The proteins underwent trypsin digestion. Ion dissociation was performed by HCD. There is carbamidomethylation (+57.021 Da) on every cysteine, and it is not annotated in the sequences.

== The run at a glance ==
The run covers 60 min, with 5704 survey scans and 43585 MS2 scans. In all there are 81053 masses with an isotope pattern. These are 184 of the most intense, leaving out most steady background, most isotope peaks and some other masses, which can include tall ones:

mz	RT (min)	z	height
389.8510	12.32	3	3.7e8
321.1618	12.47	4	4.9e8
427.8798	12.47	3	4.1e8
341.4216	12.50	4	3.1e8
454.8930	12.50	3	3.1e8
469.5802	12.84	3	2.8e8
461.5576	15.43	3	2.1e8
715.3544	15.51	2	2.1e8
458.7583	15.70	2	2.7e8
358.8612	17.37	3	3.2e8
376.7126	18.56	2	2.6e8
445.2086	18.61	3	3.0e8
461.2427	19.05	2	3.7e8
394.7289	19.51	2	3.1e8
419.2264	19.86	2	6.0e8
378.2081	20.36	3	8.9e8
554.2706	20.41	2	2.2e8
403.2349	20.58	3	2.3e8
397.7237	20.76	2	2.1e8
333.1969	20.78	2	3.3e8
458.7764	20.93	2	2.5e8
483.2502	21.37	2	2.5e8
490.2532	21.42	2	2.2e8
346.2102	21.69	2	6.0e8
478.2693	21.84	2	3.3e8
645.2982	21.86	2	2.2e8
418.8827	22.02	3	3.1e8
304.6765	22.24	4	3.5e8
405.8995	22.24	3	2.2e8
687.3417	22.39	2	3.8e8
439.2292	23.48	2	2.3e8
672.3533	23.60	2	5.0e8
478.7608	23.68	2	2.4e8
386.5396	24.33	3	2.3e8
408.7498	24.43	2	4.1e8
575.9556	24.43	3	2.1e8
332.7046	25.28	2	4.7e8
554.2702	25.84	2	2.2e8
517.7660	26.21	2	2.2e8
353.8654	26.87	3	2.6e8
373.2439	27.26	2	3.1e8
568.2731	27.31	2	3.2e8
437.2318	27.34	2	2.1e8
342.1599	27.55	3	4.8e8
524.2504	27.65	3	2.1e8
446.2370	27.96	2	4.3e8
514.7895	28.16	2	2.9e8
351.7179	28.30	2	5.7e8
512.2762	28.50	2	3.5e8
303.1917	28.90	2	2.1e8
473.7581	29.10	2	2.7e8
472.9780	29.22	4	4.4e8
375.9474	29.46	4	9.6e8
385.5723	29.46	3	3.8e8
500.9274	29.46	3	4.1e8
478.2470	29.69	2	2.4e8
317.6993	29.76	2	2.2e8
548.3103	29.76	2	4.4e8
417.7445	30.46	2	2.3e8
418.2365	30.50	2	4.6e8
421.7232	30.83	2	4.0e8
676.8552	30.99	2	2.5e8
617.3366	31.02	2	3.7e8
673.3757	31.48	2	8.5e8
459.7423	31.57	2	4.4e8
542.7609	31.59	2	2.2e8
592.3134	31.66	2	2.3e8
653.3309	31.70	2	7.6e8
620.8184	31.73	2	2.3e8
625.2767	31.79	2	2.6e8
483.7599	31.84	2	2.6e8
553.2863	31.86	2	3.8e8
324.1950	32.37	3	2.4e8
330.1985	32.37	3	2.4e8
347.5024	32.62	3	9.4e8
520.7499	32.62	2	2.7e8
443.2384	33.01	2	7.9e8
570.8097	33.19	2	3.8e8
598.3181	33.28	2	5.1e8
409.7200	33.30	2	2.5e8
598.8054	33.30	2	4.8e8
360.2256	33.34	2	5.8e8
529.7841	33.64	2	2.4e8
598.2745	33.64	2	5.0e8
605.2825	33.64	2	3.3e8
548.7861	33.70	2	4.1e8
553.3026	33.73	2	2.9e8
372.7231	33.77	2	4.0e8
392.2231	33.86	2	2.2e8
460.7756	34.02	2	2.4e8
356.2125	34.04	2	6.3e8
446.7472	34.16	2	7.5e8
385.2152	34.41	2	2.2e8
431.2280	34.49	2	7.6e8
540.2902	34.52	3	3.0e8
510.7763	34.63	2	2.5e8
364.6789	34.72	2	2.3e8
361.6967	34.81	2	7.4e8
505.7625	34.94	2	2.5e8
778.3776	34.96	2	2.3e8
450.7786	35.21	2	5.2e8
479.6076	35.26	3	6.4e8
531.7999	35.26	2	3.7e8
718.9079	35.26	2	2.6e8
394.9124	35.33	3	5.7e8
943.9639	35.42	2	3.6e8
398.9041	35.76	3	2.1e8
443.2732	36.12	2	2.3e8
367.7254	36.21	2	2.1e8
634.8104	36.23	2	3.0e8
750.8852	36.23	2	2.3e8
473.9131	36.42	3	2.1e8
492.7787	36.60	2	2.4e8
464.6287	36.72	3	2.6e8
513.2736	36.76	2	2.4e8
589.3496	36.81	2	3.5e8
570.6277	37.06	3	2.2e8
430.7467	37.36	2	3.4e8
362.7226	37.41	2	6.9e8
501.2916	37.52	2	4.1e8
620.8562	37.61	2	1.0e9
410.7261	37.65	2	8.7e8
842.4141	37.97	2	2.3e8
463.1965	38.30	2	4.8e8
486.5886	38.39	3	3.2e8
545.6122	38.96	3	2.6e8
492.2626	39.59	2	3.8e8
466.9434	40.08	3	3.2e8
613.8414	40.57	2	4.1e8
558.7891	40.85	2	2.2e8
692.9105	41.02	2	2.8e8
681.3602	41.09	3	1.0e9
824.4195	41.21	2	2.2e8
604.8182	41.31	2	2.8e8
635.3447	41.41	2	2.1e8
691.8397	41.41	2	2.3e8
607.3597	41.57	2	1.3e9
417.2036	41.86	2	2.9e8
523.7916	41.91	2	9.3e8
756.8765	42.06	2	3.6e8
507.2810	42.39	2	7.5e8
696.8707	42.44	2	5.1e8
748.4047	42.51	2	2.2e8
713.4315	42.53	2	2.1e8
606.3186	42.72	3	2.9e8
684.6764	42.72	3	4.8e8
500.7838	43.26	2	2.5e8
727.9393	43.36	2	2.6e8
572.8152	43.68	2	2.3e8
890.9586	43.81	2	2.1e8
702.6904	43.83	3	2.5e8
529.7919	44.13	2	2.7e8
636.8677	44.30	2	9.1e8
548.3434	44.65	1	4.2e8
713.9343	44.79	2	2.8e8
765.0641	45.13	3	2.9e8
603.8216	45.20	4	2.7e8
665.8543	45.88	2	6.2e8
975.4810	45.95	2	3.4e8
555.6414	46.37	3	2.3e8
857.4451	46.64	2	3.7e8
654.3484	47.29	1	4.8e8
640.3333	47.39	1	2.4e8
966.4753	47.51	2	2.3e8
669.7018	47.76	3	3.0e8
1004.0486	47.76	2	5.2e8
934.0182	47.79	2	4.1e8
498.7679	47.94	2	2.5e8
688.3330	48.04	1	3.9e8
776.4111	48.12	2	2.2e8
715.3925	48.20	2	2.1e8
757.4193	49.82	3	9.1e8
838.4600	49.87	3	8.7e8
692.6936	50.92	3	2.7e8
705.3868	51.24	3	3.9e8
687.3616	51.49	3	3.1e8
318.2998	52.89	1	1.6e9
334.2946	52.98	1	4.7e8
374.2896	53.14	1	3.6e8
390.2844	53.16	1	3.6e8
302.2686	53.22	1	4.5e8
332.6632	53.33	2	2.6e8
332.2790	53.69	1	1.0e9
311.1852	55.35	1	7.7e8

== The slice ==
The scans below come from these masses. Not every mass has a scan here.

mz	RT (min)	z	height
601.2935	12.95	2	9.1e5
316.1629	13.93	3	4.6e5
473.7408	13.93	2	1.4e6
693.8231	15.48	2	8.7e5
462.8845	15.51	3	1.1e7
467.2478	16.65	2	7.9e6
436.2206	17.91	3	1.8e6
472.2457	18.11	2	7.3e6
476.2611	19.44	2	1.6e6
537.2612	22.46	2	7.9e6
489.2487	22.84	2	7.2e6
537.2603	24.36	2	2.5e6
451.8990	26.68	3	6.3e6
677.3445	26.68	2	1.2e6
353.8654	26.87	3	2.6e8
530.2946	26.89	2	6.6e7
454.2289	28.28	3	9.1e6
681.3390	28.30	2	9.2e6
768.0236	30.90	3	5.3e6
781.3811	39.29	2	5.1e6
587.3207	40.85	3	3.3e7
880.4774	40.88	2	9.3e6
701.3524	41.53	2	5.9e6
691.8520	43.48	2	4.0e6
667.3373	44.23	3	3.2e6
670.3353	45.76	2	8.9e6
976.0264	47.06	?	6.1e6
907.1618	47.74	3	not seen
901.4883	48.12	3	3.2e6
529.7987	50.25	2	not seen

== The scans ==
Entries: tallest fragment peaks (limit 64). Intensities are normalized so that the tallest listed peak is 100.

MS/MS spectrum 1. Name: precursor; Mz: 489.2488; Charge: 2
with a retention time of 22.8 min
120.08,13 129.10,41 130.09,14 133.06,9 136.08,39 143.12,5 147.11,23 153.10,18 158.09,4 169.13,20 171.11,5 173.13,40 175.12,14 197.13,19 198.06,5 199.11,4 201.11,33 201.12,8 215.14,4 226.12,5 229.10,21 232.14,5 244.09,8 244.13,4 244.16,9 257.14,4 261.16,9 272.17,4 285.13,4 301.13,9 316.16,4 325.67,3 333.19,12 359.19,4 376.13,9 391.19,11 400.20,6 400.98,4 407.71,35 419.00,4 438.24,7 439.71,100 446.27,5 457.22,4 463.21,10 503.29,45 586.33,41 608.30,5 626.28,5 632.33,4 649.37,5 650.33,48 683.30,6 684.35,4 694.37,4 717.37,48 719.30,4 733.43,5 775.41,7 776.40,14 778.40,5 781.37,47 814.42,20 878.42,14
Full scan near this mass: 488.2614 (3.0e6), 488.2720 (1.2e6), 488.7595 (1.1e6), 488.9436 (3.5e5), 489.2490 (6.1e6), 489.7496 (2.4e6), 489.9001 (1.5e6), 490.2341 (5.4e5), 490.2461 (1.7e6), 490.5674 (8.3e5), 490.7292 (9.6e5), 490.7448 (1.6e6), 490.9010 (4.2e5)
Assignment: VPMM[+15.9949]GITGR [99%]
Peak annotations: y1-NH3 (158.09); a2 (169.13); y1 (175.12); b2 (197.13); y2 (232.14); y3-NH3 (316.16); y6 2+ (325.67); y3 (333.19); internal PMM[+15.9949] (376.13); y7 2+ (391.19); y8-CH4SO 2+ (407.71); y8 2+ (439.71); y4 (446.27); y5 (503.29); y6-CH4SO (586.33); y6 (650.33); y7-CH4SO (717.37); y7 (781.37); y8-CH4SO (814.42); y8 (878.42)

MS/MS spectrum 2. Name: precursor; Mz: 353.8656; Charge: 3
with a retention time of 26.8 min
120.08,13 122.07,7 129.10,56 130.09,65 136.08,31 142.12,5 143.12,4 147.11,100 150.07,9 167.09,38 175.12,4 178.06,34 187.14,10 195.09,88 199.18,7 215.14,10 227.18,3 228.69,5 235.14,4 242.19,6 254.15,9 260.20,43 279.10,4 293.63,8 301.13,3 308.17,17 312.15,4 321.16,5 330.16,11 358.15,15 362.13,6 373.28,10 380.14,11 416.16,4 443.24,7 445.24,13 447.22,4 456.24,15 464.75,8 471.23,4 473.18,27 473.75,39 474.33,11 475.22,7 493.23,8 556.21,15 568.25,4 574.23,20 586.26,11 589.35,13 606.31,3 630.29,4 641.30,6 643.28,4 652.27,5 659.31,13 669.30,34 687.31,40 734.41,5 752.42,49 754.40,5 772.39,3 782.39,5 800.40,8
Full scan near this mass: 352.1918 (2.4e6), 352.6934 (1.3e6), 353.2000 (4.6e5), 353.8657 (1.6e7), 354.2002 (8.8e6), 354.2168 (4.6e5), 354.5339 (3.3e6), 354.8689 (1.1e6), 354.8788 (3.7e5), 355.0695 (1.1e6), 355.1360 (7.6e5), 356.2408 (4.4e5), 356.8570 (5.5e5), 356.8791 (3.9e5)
Assignment: LGHYDTLIK [99%]
Peak annotations: y1-H2O (129.10); y1-NH3 (130.09); Y immonium (136.08); a2 (143.12); y1 (147.11); internal GH-CO (167.09); y3 2+ (187.14); internal GH (195.09); internal LI-CO (199.18); internal TL (215.14); internal LI (227.18); y2-H2O (242.19); y2 (260.20); internal YD (279.10); b5 2+ (293.63); internal HY (301.13); b3 (308.17); internal GHY (358.15); internal YDT-H2O (362.13); y3 (373.28); internal YDT (380.14); internal HYD (416.16); a4 (443.24); y7 2+ (445.24); y8-H2O 2+ (464.75); b4 (471.23); internal GHYD (473.18); y8 2+ (473.75); y4 (474.33); internal YDTL (493.23); b5-H2O (568.25); b5 (586.26); y5 (589.35); a6 (659.31); b6-H2O (669.30); b6 (687.31); y6-H2O (734.41); y6 (752.42); b7-H2O (782.39)

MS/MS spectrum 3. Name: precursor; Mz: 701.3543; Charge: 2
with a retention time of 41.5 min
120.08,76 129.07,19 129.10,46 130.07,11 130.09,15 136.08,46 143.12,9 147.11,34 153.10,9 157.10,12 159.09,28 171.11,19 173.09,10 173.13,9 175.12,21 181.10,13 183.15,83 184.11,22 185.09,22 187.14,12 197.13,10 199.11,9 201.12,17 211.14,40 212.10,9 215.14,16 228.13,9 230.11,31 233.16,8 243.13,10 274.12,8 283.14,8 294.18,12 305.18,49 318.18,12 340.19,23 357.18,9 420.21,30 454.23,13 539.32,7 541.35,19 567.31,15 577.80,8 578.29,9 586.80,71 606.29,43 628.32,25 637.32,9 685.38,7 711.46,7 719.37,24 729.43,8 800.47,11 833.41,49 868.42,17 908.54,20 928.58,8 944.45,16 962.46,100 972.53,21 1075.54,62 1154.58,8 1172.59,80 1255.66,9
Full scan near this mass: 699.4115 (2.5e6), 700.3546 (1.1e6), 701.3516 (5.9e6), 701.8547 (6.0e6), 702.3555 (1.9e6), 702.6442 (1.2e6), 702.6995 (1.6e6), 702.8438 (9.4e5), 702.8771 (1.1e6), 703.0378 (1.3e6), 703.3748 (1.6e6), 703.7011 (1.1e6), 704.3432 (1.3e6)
Assignment: GATPLENLWDGTK [99%]
Peak annotations: b2 (129.07); y1-H2O (129.10); y1-NH3 (130.09); y1 (147.11); W immonium (159.09); internal TP-CO (171.11); internal AT (173.09); internal TP-H2O (181.10); internal PL-CO (183.15); internal TP (199.11); internal PL (211.14); b3-H2O (212.10); internal LE-CO (215.14); internal NL (228.13); b3 (230.11); internal LE (243.13); y3 (305.18); internal PLE (340.19); internal LEN (357.18); y4 (420.21); internal PLEN (454.23); internal PLENL (567.31); y10-H2O 2+ (577.80); y10-NH3 2+ (578.29); y10 2+ (586.80); y5 (606.29); y11-H2O 2+ (628.32); y11 2+ (637.32); y6 (719.37); y7 (833.41); y8-H2O (944.45); y8 (962.46); y9 (1075.54); y10-H2O (1154.58); y10 (1172.59)

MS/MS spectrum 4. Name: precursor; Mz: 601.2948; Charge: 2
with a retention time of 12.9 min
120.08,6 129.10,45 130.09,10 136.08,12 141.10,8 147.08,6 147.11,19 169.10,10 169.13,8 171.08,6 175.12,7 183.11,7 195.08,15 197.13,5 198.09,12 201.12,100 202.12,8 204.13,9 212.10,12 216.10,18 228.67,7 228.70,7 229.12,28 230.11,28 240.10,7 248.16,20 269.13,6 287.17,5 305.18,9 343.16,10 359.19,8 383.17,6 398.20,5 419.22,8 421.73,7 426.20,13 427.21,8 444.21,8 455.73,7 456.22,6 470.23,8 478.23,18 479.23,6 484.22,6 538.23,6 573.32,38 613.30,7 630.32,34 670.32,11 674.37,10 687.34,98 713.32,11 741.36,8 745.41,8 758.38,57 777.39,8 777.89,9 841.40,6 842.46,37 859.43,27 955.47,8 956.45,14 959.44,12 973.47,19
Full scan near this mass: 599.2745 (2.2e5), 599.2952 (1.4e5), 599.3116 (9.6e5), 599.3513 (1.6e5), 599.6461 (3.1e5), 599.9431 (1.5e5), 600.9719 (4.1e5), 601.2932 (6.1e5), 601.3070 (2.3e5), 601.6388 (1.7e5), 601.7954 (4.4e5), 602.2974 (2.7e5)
Assignment: DLNTAGPNNTGK [99%]
Peak annotations: y1-H2O (129.10); y1-NH3 (130.09); y1 (147.11); internal NT-H2O (198.09); a2 (201.12); y2 (204.13); internal PN (212.10); internal NT (216.10); b2 (229.12); internal TAG (230.11); internal GPN (269.13); y3-H2O (287.17); y3 (305.18); b3 (343.16); internal GPNN (383.17); y4 (419.22); b4-H2O (426.20); b4 (444.21); y10-H2O 2+ (478.23); internal PNNTG (484.22); y6-NH3 (613.30); y6 (630.32); y7-NH3 (670.32); y7 (687.34); y8-NH3 (741.36); y8 (758.38); y9 (859.43); y10-H2O (955.47); y10 (973.47)

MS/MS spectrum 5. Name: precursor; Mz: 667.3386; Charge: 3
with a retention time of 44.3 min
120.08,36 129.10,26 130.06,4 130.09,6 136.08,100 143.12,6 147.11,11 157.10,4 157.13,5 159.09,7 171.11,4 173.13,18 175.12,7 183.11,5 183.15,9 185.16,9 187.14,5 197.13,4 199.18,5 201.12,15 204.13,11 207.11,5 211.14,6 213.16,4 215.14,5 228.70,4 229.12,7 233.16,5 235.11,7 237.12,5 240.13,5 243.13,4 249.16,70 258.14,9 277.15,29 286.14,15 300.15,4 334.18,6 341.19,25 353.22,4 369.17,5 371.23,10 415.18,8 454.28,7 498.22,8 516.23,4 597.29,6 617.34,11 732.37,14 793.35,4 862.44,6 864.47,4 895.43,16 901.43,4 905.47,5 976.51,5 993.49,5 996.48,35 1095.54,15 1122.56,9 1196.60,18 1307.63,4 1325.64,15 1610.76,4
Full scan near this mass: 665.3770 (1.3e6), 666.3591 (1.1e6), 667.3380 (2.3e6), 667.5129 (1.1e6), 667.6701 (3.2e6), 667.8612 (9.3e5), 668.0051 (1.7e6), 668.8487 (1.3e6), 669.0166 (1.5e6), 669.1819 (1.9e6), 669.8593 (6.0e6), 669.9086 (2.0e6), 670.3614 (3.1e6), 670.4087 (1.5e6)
Assignment: IYLDGIETVTYDYLHGK [99%]
Peak annotations: y1-H2O (129.10); y1-NH3 (130.09); Y immonium (136.08); internal GI-CO (143.12); y1 (147.11); internal GI (171.11); internal TV-CO (173.13); internal TV-H2O (183.11); internal TV (201.12); y2 (204.13); internal IE-CO (215.14); internal LD (229.12); internal IE (243.13); a2 (249.16); b2 (277.15); internal LDG (286.14); internal GIE (300.15); y3 (341.19); internal DGIE (415.18); y4 (454.28); y5 (617.34); y6 (732.37); y15 2+ (862.44); y7 (895.43); b8 (905.47); y8 (996.48); y9 (1095.54); y10 (1196.60); y11-H2O (1307.63); y11 (1325.64); y14 (1610.76)

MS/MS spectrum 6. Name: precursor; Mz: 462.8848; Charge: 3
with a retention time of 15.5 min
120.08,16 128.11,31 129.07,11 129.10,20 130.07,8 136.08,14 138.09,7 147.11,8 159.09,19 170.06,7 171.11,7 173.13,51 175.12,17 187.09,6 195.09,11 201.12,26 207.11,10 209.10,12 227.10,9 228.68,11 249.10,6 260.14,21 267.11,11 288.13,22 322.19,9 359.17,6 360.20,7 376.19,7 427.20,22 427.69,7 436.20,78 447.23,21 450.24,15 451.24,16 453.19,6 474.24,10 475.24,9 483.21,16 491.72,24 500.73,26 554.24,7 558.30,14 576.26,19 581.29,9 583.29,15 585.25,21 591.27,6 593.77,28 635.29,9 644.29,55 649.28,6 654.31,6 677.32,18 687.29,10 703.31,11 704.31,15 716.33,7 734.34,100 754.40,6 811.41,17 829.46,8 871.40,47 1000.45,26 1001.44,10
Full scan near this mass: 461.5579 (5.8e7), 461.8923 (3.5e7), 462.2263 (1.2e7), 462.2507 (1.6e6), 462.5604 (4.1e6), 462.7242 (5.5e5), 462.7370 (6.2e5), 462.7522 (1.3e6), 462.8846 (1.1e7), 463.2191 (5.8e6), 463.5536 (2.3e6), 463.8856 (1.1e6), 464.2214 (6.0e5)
Assignment: VTWEHGTEANSR [99%]
Peak annotations: W immonium (159.09); a2 (173.13); y1 (175.12); internal HG (195.09); b2 (201.12); internal EH-H2O (249.10); internal TW-CO (260.14); internal EH (267.11); internal TW (288.13); y3-NH3 (359.17); y3 (376.19); y8-H2O 2+ (427.20); y8-NH3 2+ (427.69); y8 2+ (436.20); y4 (447.23); internal WEH (453.19); y9-H2O 2+ (491.72); y9 2+ (500.73); internal TWEH (554.24); y10-NH3 2+ (585.25); y10 2+ (593.77); b5-H2O (635.29); y11 2+ (644.29); y6 (677.32); y7-H2O (716.33); y7 (734.34); y8 (871.40); y9 (1000.45)

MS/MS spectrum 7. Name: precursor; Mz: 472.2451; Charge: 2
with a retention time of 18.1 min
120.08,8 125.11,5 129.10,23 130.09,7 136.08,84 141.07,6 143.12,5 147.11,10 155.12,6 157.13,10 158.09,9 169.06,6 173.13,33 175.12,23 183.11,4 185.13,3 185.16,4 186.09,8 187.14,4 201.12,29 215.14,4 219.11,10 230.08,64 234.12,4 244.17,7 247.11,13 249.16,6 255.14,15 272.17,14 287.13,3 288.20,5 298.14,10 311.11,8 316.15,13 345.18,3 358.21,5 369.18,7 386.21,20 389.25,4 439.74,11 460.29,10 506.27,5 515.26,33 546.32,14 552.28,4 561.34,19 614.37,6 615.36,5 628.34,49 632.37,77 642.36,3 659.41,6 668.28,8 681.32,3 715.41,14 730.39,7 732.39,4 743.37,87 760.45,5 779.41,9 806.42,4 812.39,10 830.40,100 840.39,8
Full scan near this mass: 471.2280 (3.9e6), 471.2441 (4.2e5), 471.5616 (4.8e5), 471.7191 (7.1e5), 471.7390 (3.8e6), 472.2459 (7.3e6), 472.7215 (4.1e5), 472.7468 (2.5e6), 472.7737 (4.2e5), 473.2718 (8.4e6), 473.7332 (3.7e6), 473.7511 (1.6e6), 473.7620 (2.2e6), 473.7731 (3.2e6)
Assignment: YM[+15.9949]ATATLR picked at isotope +1 [90%]; LSDNPEIR [5%]
Peak annotations under the best match: Y immonium (136.08); y1-NH3 (158.09); y1 (175.12); b2-CH4SO (247.11); y2 (288.20); b2 (311.11); internal ATAT (345.18); y3 (389.25); p-CH4SO 2+ (439.74); y4 (460.29); y5 (561.34); y6-H2O (614.37); y6 (632.37); y7-CH4SO (715.41); y7 (779.41)

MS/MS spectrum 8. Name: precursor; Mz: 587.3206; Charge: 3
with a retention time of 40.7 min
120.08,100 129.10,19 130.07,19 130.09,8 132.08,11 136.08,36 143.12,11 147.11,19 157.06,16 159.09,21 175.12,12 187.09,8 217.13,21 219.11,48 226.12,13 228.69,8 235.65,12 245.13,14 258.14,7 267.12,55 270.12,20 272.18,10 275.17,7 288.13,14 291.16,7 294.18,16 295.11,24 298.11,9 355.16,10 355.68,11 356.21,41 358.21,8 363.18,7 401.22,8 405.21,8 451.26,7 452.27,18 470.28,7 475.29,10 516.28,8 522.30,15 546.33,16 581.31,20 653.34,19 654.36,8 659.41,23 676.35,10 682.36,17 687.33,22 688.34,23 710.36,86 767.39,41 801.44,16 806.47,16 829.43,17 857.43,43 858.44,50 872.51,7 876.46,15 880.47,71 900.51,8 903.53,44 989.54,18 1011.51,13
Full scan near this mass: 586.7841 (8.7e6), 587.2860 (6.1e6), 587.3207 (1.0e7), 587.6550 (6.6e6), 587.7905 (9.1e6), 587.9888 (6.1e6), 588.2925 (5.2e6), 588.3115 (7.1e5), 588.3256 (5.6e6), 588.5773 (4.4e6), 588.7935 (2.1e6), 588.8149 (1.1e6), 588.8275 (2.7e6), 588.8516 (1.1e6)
Assignment: RAQPQEFPFLASIQK [99%]
Peak annotations: F immonium (120.08); y1-H2O (129.10); y1-NH3 (130.09); y1 (147.11); y2-NH3 (258.14); y2 (275.17); b5 2+ (291.16); internal PQE (355.16); b6 2+ (355.68); b3 (356.21); internal PFL (358.21); y8 2+ (452.27); y4 (475.29); internal PFLAS (516.28); y5 (546.33); b5 (581.31); y11 2+ (654.36); y6 (659.41); a6 (682.36); b6 (710.36); y7 (806.47); a7 (829.43); b7 (857.43); y8 (903.53)

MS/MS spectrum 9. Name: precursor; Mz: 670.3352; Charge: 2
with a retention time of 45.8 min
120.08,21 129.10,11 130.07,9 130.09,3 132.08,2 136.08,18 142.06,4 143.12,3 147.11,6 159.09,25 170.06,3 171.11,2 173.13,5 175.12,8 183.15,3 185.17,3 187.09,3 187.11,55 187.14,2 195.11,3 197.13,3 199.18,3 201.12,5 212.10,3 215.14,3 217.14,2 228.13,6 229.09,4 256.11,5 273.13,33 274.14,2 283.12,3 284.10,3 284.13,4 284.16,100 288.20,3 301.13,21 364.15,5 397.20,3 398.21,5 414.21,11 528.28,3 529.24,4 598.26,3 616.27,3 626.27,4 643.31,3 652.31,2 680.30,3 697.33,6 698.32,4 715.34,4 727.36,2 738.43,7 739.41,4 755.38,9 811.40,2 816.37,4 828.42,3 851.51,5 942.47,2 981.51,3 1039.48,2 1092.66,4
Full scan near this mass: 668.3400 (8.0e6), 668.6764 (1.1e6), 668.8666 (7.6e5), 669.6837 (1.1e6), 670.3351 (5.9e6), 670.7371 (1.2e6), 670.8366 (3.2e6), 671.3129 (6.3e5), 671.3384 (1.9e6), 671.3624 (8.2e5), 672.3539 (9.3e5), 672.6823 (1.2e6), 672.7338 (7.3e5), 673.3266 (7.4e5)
Assignment: NWIDSVLNNPPA [99%]
Peak annotations: W immonium (159.09); y2 (187.11); internal PP (195.11); internal NP (212.10); internal LN (228.13); internal NN (229.09); a2 (273.13); b2-H2O (283.12); b2-NH3 (284.10); y3 (284.16); b2 (301.13); b3 (414.21); b4 (529.24); b5-H2O (598.26); b5 (616.27); b6-H2O (697.33); b6-NH3 (698.32); b6 (715.34); b7-NH3 (811.40); b7 (828.42); b8 (942.47); b9-NH3 (1039.48)

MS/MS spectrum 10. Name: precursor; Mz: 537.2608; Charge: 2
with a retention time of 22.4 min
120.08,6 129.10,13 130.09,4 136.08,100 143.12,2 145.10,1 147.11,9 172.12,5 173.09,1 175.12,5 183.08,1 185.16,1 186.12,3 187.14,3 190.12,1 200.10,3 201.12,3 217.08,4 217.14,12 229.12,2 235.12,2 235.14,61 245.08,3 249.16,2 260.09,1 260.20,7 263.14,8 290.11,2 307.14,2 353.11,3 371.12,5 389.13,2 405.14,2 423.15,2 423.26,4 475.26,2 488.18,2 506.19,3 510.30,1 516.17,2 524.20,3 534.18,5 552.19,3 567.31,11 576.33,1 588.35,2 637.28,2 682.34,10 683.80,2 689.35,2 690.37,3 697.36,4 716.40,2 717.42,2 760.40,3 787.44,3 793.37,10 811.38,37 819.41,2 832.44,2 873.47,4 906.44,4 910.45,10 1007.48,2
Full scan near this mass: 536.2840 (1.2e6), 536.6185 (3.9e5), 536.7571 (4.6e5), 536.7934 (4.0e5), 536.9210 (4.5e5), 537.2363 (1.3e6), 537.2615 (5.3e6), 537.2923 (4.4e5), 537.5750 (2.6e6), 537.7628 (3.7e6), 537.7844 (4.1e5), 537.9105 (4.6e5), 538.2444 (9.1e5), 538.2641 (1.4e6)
Assignment: YVEDGSYIK [50%]; YVEDGSYLK [50%]
Peak annotations under the best match: y1-H2O (129.10); y1-NH3 (130.09); Y immonium (136.08); y1 (147.11); internal VE-CO (201.12); internal ED-CO (217.08); internal VE (229.12); a2 (235.14); internal ED (245.08); internal DGS (260.09); y2 (260.20); b2 (263.14); internal EDGS (389.13); internal DGSY (423.15); y3 (423.26); y4 (510.30); y5 (567.31); y6 (682.34); y7-H2O (793.37); y7 (811.38); y8 (910.45)

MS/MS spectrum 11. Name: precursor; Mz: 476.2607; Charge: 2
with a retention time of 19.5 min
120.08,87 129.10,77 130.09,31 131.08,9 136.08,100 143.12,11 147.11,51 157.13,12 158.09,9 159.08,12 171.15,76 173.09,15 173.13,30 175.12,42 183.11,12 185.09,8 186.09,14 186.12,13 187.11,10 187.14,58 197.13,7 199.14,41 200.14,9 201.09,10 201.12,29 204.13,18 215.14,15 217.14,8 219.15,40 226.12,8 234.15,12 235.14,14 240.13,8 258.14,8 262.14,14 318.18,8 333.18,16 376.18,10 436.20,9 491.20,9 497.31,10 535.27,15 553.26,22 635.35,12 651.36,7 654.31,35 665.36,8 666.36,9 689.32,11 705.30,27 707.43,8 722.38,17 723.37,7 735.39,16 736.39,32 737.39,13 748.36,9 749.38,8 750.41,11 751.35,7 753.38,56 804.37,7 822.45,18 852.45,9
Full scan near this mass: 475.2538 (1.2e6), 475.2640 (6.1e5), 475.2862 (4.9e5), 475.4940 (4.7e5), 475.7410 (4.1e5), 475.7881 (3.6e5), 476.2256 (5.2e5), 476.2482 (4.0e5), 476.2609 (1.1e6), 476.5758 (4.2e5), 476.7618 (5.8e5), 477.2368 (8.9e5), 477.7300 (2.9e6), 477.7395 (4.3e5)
Assignment: VVVTGYADK [98%]
Peak annotations: y1-H2O (129.10); y1-NH3 (130.09); Y immonium (136.08); y1 (147.11); a2 (171.15); b2 (199.14); internal VTG-H2O (240.13); internal VTG (258.14); y2 (262.14); y3 (333.18); y5 (553.26); y6 (654.31); y7 (753.38); y8 (852.45)

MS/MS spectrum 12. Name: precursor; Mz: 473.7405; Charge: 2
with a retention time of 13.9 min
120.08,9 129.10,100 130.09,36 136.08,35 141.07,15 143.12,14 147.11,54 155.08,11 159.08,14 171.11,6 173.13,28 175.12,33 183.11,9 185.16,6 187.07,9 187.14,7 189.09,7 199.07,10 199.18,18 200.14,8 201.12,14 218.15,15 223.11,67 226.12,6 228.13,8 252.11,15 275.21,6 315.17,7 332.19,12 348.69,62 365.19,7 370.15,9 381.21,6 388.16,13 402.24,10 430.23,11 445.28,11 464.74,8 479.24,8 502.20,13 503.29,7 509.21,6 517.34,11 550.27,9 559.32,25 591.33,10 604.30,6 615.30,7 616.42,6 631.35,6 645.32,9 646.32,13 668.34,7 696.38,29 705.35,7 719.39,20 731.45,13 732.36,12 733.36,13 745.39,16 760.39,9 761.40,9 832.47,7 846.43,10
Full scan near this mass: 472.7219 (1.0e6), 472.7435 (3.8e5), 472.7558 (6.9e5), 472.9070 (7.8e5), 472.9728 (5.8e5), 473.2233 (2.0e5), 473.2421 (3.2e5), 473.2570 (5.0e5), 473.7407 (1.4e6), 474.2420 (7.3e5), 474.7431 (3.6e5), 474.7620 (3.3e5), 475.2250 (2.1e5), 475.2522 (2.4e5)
Assignment: SYHNINAK [99%]
Peak annotations: y1-H2O (129.10); y1-NH3 (130.09); Y immonium (136.08); y1 (147.11); y2-H2O (200.14); y2-NH3 (201.12); y2 (218.15); a2 (223.11); internal NI (228.13); internal HN (252.11); y3-NH3 (315.17); y3 (332.19); y6 2+ (348.69); internal HNI (365.19); b3-H2O (370.15); b3 (388.16); y7 2+ (430.23); y4 (445.28); p-H2O 2+ (464.74); internal HNIN (479.24); b4 (502.20); y5 (559.32); b5 (615.30); y6 (696.38)

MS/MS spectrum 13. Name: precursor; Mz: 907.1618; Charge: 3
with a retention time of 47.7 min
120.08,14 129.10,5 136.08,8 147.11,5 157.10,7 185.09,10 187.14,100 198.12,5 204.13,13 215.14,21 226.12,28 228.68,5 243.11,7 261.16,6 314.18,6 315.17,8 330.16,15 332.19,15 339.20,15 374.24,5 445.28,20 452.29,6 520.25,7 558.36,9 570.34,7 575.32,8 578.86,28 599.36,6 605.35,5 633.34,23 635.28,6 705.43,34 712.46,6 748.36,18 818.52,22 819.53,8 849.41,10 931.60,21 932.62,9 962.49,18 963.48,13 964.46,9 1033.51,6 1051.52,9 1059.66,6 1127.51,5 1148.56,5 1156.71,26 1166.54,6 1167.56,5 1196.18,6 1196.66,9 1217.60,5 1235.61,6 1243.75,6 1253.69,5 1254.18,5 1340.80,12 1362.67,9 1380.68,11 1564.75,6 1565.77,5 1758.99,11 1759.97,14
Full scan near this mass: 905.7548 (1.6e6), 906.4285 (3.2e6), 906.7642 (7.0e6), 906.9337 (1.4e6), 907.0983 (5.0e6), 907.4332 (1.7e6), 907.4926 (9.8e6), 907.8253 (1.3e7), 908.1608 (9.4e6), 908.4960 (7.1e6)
Assignment: TIDPNGLHLPSFSPSPQLIFIIQGK [99%]
Peak annotations: F immonium (120.08); y1-H2O (129.10); y1 (147.11); internal PS-CO (157.10); internal PS (185.09); a2 (187.14); internal PQ-CO (198.12); y2 (204.13); b2 (215.14); internal PQ (226.12); internal IF (261.16); y3-H2O (314.18); y3-NH3 (315.17); b3 (330.16); y3 (332.19); internal PQL (339.20); internal LIF (374.24); y4 (445.28); internal PQLI (452.29); y5 (558.36); y10-NH3 2+ (570.34); y10 2+ (578.86); y6 (705.43); y7 (818.52); y8 (931.60); y9 (1059.66); y10 (1156.71); y11 (1243.75); y12 (1340.80); b13-NH3 (1362.67); y16 (1758.99)

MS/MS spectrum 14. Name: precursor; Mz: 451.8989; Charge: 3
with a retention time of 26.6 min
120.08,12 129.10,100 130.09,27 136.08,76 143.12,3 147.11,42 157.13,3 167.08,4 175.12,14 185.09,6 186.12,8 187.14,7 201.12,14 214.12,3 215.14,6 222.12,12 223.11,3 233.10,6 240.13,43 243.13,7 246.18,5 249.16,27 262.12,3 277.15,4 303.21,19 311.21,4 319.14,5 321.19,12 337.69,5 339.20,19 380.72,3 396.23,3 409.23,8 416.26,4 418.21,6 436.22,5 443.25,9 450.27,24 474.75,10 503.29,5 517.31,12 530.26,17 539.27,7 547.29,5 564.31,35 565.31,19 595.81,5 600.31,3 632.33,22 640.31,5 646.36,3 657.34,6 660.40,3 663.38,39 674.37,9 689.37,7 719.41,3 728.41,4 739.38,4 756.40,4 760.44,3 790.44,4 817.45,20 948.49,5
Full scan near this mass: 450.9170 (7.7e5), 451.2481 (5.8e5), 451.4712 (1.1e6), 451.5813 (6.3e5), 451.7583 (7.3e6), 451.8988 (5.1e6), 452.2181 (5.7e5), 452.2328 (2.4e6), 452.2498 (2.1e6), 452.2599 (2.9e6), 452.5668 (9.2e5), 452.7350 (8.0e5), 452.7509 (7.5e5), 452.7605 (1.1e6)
Assignment: YLEMGKDTLQR [99%]
Peak annotations: Y immonium (136.08); y1 (175.12); a2 (249.16); b2 (277.15); y6 2+ (380.72); y7 2+ (409.23); y3 (416.26); y8 2+ (474.75); y4 (517.31); y9-H2O 2+ (530.26); y9 2+ (539.27); y10 2+ (595.81); y5 (632.33); y6 (760.44); y7 (817.45); y8 (948.49)

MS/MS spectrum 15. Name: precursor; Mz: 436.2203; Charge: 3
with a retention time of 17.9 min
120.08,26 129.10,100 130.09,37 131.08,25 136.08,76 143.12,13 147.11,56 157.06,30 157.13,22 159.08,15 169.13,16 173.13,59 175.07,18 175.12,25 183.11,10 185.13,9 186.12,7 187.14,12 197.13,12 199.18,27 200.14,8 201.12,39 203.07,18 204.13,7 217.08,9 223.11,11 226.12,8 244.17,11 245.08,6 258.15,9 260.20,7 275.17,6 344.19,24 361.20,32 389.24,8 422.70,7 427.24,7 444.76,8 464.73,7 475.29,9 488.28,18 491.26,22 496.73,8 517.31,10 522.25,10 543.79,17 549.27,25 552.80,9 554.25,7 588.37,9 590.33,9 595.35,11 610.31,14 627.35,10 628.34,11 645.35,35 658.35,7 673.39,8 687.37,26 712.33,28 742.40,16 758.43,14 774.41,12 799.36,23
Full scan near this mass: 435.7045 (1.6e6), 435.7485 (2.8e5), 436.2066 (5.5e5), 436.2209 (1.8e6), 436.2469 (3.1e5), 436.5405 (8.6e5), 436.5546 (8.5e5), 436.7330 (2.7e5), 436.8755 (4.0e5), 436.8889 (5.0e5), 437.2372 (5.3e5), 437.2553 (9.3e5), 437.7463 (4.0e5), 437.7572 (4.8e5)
Assignment: SDESGDKLTNLK [99%]
Peak annotations: y1-H2O (129.10); y1-NH3 (130.09); y1 (147.11); a2 (175.07); b2 (203.07); y2 (260.20); y8 2+ (444.76); y4 (475.29); y9 2+ (488.28); y10-H2O 2+ (543.79); y10 2+ (552.80); y5 (588.37); y11 2+ (610.31)

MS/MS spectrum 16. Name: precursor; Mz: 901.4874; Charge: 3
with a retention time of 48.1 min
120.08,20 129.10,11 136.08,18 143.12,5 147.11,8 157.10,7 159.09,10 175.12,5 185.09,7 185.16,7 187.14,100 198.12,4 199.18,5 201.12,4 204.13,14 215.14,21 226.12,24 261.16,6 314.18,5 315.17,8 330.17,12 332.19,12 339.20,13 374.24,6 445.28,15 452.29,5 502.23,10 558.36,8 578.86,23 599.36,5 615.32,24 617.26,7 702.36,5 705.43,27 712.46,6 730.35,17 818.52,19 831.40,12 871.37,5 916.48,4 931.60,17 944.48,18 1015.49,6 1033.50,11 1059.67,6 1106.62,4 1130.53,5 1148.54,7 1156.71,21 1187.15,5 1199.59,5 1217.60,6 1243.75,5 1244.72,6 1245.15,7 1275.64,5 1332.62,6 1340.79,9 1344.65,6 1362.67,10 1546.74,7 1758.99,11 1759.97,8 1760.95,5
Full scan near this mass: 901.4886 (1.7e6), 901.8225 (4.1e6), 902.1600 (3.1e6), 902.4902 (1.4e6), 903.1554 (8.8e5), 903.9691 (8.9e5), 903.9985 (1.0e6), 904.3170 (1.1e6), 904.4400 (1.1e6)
Against scan 13, the neutral mass is about 17.02 Da lighter. The peaks in common include scan 13's y6, y7, y8, y10, y10 2+, y11, y12 and y16.
Assignment: TIDPN[-17.0265]GLHLPSFSPSPQLIFIIQGK [70%]
Peak annotations: F immonium (120.08); y1-H2O (129.10); y1 (147.11); internal PS-CO (157.10); internal PS (185.09); a2 (187.14); internal PQ-CO (198.12); y2 (204.13); b2 (215.14); internal PQ (226.12); internal IF (261.16); y3-H2O (314.18); y3-NH3 (315.17); b3 (330.17); y3 (332.19); internal PQL (339.20); internal LIF (374.24); y4 (445.28); internal PQLI (452.29); y5 (558.36); y10 2+ (578.86); internal PN[-17.0265]GLHL (615.32); y6 (705.43); y7 (818.52); b8 (831.40); y8 (931.60); b9 (944.48); y10 (1156.71); y22 2+ (1187.15); y11 (1243.75); b12 (1275.64); y12 (1340.79); b13-H2O (1344.65); b13 (1362.67); b15 (1546.74); y16 (1758.99)

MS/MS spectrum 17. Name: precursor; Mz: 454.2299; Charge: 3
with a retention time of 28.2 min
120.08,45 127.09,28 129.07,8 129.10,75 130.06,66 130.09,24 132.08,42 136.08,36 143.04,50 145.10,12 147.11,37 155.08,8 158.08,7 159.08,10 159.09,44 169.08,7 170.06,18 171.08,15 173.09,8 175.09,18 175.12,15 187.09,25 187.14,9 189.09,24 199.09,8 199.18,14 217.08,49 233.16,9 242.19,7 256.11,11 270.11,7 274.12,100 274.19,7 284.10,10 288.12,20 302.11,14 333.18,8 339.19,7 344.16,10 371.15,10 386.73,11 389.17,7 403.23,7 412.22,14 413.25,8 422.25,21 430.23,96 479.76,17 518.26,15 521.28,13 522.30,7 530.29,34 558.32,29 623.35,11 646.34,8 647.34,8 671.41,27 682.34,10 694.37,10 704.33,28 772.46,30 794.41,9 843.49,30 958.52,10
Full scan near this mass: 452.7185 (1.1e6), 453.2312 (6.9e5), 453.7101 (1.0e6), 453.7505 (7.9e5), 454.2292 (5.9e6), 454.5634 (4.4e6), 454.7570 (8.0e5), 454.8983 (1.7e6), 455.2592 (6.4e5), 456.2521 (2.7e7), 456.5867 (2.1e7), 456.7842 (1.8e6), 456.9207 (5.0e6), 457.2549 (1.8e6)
Assignment: DWTDATLKPGEK [99%]
Peak annotations: internal PG-CO (127.09); y1-H2O (129.10); y1-NH3 (130.09); internal AT-CO (145.10); y1 (147.11); internal PG (155.08); W immonium (159.09); internal AT (173.09); internal TD-CO (189.09); internal TD (217.08); internal LK (242.19); internal TDA-H2O (270.11); a2 (274.12); b2-H2O (284.10); internal TDA (288.12); b2 (302.11); y3 (333.18); y7 2+ (386.73); internal TDAT (389.17); y4-H2O (412.22); y8-H2O 2+ (413.25); y8 2+ (422.25); y4 (430.23); y9 2+ (479.76); y10-H2O 2+ (521.28); y10 2+ (530.29); y5 (558.32); y6 (671.41); y7 (772.46); y8 (843.49); y9 (958.52)

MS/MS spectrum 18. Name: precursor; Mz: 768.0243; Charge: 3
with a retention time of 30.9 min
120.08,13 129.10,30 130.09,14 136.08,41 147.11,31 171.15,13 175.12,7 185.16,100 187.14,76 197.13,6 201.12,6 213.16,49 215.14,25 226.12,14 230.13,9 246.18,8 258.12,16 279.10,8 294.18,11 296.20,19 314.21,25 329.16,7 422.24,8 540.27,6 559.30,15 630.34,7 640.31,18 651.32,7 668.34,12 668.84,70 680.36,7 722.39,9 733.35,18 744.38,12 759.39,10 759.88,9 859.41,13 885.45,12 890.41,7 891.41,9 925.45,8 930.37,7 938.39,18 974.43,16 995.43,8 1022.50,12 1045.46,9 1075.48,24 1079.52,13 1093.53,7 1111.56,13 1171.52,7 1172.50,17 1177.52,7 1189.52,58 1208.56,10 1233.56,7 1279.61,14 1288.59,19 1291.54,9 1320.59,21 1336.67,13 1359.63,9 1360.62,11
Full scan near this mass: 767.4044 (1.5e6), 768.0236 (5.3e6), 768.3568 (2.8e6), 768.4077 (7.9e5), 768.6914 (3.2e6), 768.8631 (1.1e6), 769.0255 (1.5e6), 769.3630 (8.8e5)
Assignment: VITLGNDDDAVNTDDNAHQFK [99%]
Peak annotations: F immonium (120.08); y1-H2O (129.10); y1-NH3 (130.09); y1 (147.11); a2 (185.16); internal IT-CO (187.14); internal IT-H2O (197.13); b2 (213.16); internal IT (215.14); y2 (294.18); b3-H2O (296.20); b3 (314.21); y3 (422.24); y4 (559.30); y5 (630.34); y6 (744.38); y7 (859.41); y17 2+ (938.39); y8 (974.43); y19 2+ (1045.46); y9 (1075.48); y10-H2O (1171.52); y10-NH3 (1172.50); y10 (1189.52); y11 (1288.59); y12 (1359.63); y12 iso1 (1360.62)

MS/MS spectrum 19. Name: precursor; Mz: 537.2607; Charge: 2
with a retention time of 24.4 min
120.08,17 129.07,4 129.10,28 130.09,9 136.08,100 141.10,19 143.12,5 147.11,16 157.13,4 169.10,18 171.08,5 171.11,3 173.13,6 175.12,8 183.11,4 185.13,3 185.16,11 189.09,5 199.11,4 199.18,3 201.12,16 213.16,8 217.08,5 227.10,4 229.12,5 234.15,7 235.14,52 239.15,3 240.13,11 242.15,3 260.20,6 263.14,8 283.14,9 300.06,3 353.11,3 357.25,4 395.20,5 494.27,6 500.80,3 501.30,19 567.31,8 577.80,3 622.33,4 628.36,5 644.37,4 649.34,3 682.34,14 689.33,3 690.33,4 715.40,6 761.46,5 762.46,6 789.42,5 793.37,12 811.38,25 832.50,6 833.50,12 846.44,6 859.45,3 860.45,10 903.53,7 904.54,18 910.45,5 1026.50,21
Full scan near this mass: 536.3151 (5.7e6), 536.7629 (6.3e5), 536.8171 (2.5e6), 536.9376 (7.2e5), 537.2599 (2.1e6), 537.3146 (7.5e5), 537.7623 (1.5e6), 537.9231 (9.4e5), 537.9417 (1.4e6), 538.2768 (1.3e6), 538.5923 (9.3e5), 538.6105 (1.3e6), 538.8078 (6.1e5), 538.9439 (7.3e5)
Assignment: YVEDGSYIK [50%]; YVEDGSYLK [50%]
Peak annotations under the best match: y1-H2O (129.10); y1-NH3 (130.09); Y immonium (136.08); y1 (147.11); a2 (235.14); y2 (260.20); b2 (263.14); y5 (567.31); y6 (682.34); y7-H2O (793.37); y7 (811.38); y8 (910.45)

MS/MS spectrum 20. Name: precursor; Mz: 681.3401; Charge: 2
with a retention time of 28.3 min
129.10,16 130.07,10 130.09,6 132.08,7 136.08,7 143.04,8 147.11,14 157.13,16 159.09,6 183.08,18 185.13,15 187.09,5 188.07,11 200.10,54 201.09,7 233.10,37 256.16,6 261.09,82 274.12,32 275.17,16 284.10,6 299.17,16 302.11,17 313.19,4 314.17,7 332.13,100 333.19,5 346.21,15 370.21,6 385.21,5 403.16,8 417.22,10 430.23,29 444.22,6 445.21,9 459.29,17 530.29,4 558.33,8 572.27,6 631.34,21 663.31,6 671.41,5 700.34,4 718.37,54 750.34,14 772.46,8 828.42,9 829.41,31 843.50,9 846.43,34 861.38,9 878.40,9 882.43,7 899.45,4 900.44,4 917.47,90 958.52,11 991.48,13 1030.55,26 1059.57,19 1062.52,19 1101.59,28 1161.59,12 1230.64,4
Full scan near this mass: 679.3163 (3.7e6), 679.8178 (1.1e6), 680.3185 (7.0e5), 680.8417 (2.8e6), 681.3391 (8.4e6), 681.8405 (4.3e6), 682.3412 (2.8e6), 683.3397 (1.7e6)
Assignment: DWTDATLKPGEK picked at isotope +1 [99%]
Peak annotations: y1-H2O (129.10); y1-NH3 (130.09); y1 (147.11); W immonium (159.09); a2 (274.12); b2 (302.11); b3 (403.16); y4 (430.23); y10 2+ (530.29); y5 (558.33); y6 (671.41); y7 (772.46); y8 (843.50); y9 (958.52); y10 (1059.57)

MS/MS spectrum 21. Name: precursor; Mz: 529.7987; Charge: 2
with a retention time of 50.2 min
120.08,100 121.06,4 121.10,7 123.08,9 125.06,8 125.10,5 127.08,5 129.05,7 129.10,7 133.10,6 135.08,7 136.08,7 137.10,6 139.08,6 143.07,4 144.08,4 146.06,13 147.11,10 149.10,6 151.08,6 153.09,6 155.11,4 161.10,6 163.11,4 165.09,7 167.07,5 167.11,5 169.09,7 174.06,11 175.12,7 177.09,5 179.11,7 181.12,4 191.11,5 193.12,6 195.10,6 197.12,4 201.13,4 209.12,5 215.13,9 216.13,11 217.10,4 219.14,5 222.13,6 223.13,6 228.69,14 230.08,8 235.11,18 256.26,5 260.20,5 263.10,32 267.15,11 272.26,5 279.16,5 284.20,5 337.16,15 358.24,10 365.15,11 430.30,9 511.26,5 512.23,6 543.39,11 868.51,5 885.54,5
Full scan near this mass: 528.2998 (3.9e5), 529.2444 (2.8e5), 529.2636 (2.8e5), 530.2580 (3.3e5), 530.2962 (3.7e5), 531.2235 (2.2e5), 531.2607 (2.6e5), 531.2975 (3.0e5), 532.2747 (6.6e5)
Assignment: [+42.0106]-MDNILGLLK [90%]
Peak annotations: y1-H2O (129.10); a1 (146.06); y1 (147.11); b1 (174.06); y2 (260.20); y4 (430.30); y5 (543.39); y8-NH3 (868.51); y8 (885.54)

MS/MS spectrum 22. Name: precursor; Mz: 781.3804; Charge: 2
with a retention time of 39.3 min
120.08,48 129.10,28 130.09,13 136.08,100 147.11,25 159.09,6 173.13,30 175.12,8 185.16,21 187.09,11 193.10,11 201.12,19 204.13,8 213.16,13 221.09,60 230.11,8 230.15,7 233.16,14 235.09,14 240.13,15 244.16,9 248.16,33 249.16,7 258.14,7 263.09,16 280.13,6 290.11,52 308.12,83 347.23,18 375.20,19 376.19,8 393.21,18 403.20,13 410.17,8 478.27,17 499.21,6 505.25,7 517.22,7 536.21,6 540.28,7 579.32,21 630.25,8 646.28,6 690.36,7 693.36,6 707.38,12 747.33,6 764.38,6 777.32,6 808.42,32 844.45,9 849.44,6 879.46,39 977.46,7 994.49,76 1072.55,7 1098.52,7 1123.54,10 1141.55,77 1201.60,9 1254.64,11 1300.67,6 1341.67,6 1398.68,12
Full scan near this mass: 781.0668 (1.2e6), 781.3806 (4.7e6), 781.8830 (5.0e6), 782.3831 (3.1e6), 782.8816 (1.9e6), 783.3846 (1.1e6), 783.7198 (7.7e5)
Assignment: no reliable match

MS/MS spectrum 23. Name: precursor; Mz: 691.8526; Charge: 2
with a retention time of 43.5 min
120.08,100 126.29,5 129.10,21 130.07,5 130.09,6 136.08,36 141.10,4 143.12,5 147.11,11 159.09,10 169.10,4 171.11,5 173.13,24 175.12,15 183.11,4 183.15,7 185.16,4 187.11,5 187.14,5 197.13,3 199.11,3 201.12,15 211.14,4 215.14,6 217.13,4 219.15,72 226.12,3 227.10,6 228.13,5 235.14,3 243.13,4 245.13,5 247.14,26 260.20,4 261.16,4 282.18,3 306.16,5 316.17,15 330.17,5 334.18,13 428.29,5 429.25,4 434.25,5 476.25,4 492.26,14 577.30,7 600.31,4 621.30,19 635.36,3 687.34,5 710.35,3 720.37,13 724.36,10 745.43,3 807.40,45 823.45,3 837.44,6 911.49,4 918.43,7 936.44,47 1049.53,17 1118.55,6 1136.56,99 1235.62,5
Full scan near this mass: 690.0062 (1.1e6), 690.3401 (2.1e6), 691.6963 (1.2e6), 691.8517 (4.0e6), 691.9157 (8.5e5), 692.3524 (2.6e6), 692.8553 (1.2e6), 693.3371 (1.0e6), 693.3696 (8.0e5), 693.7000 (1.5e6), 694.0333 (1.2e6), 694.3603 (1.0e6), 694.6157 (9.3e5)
Assignment: FVSLESVESVMR [99%]
Peak annotations: F immonium (120.08); internal VS-H2O (169.10); internal SL-CO (173.13); y1 (175.12); internal SL-H2O (183.11); internal VS (187.11); internal SL (201.12); internal LE-CO (215.14); a2 (219.15); internal LE (243.13); b2 (247.14); y2 (306.16); b3-H2O (316.17); internal SLE (330.17); b3 (334.18); b4-H2O (429.25); y4 (492.26); y5 (621.30); y6 (720.37); y7 (807.40); y8-H2O (918.43); y8 (936.44); y9 (1049.53); y10-H2O (1118.55); y10 (1136.56); y11 (1235.62)

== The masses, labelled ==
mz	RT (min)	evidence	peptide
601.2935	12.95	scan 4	DLNTAGPNNTGK
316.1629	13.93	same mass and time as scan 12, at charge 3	SYHNINAK
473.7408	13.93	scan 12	SYHNINAK
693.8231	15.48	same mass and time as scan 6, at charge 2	VTWEHGTEANSR
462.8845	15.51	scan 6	VTWEHGTEANSR
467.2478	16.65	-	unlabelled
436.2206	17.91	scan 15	SDESGDKLTNLK
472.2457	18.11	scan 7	YM[+15.9949]ATATLR picked at isotope +1
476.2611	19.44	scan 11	VVVTGYADK
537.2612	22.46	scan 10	YVEDGSYIK (I or L uncertain)
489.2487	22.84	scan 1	VPMM[+15.9949]GITGR
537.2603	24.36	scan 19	YVEDGSYIK (I or L uncertain)
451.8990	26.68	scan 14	YLEMGKDTLQR
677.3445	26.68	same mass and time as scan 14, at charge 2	YLEMGKDTLQR
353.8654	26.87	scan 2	LGHYDTLIK
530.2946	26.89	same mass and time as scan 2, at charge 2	LGHYDTLIK
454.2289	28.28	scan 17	DWTDATLKPGEK
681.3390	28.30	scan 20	DWTDATLKPGEK picked at isotope +1
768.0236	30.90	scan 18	VITLGNDDDAVNTDDNAHQFK
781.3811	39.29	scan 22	unlabelled
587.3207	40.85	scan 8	RAQPQEFPFLASIQK
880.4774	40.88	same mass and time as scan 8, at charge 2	RAQPQEFPFLASIQK
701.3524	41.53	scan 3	GATPLENLWDGTK
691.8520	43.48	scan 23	FVSLESVESVMR
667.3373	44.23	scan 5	IYLDGIETVTYDYLHGK
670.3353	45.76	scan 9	NWIDSVLNNPPA
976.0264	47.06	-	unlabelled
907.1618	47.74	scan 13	TIDPNGLHLPSFSPSPQLIFIIQGK
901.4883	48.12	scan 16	TIDPN[-17.0265]GLHLPSFSPSPQLIFIIQGK (uncertain)
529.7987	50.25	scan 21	[+42.0106]-MDNILGLLK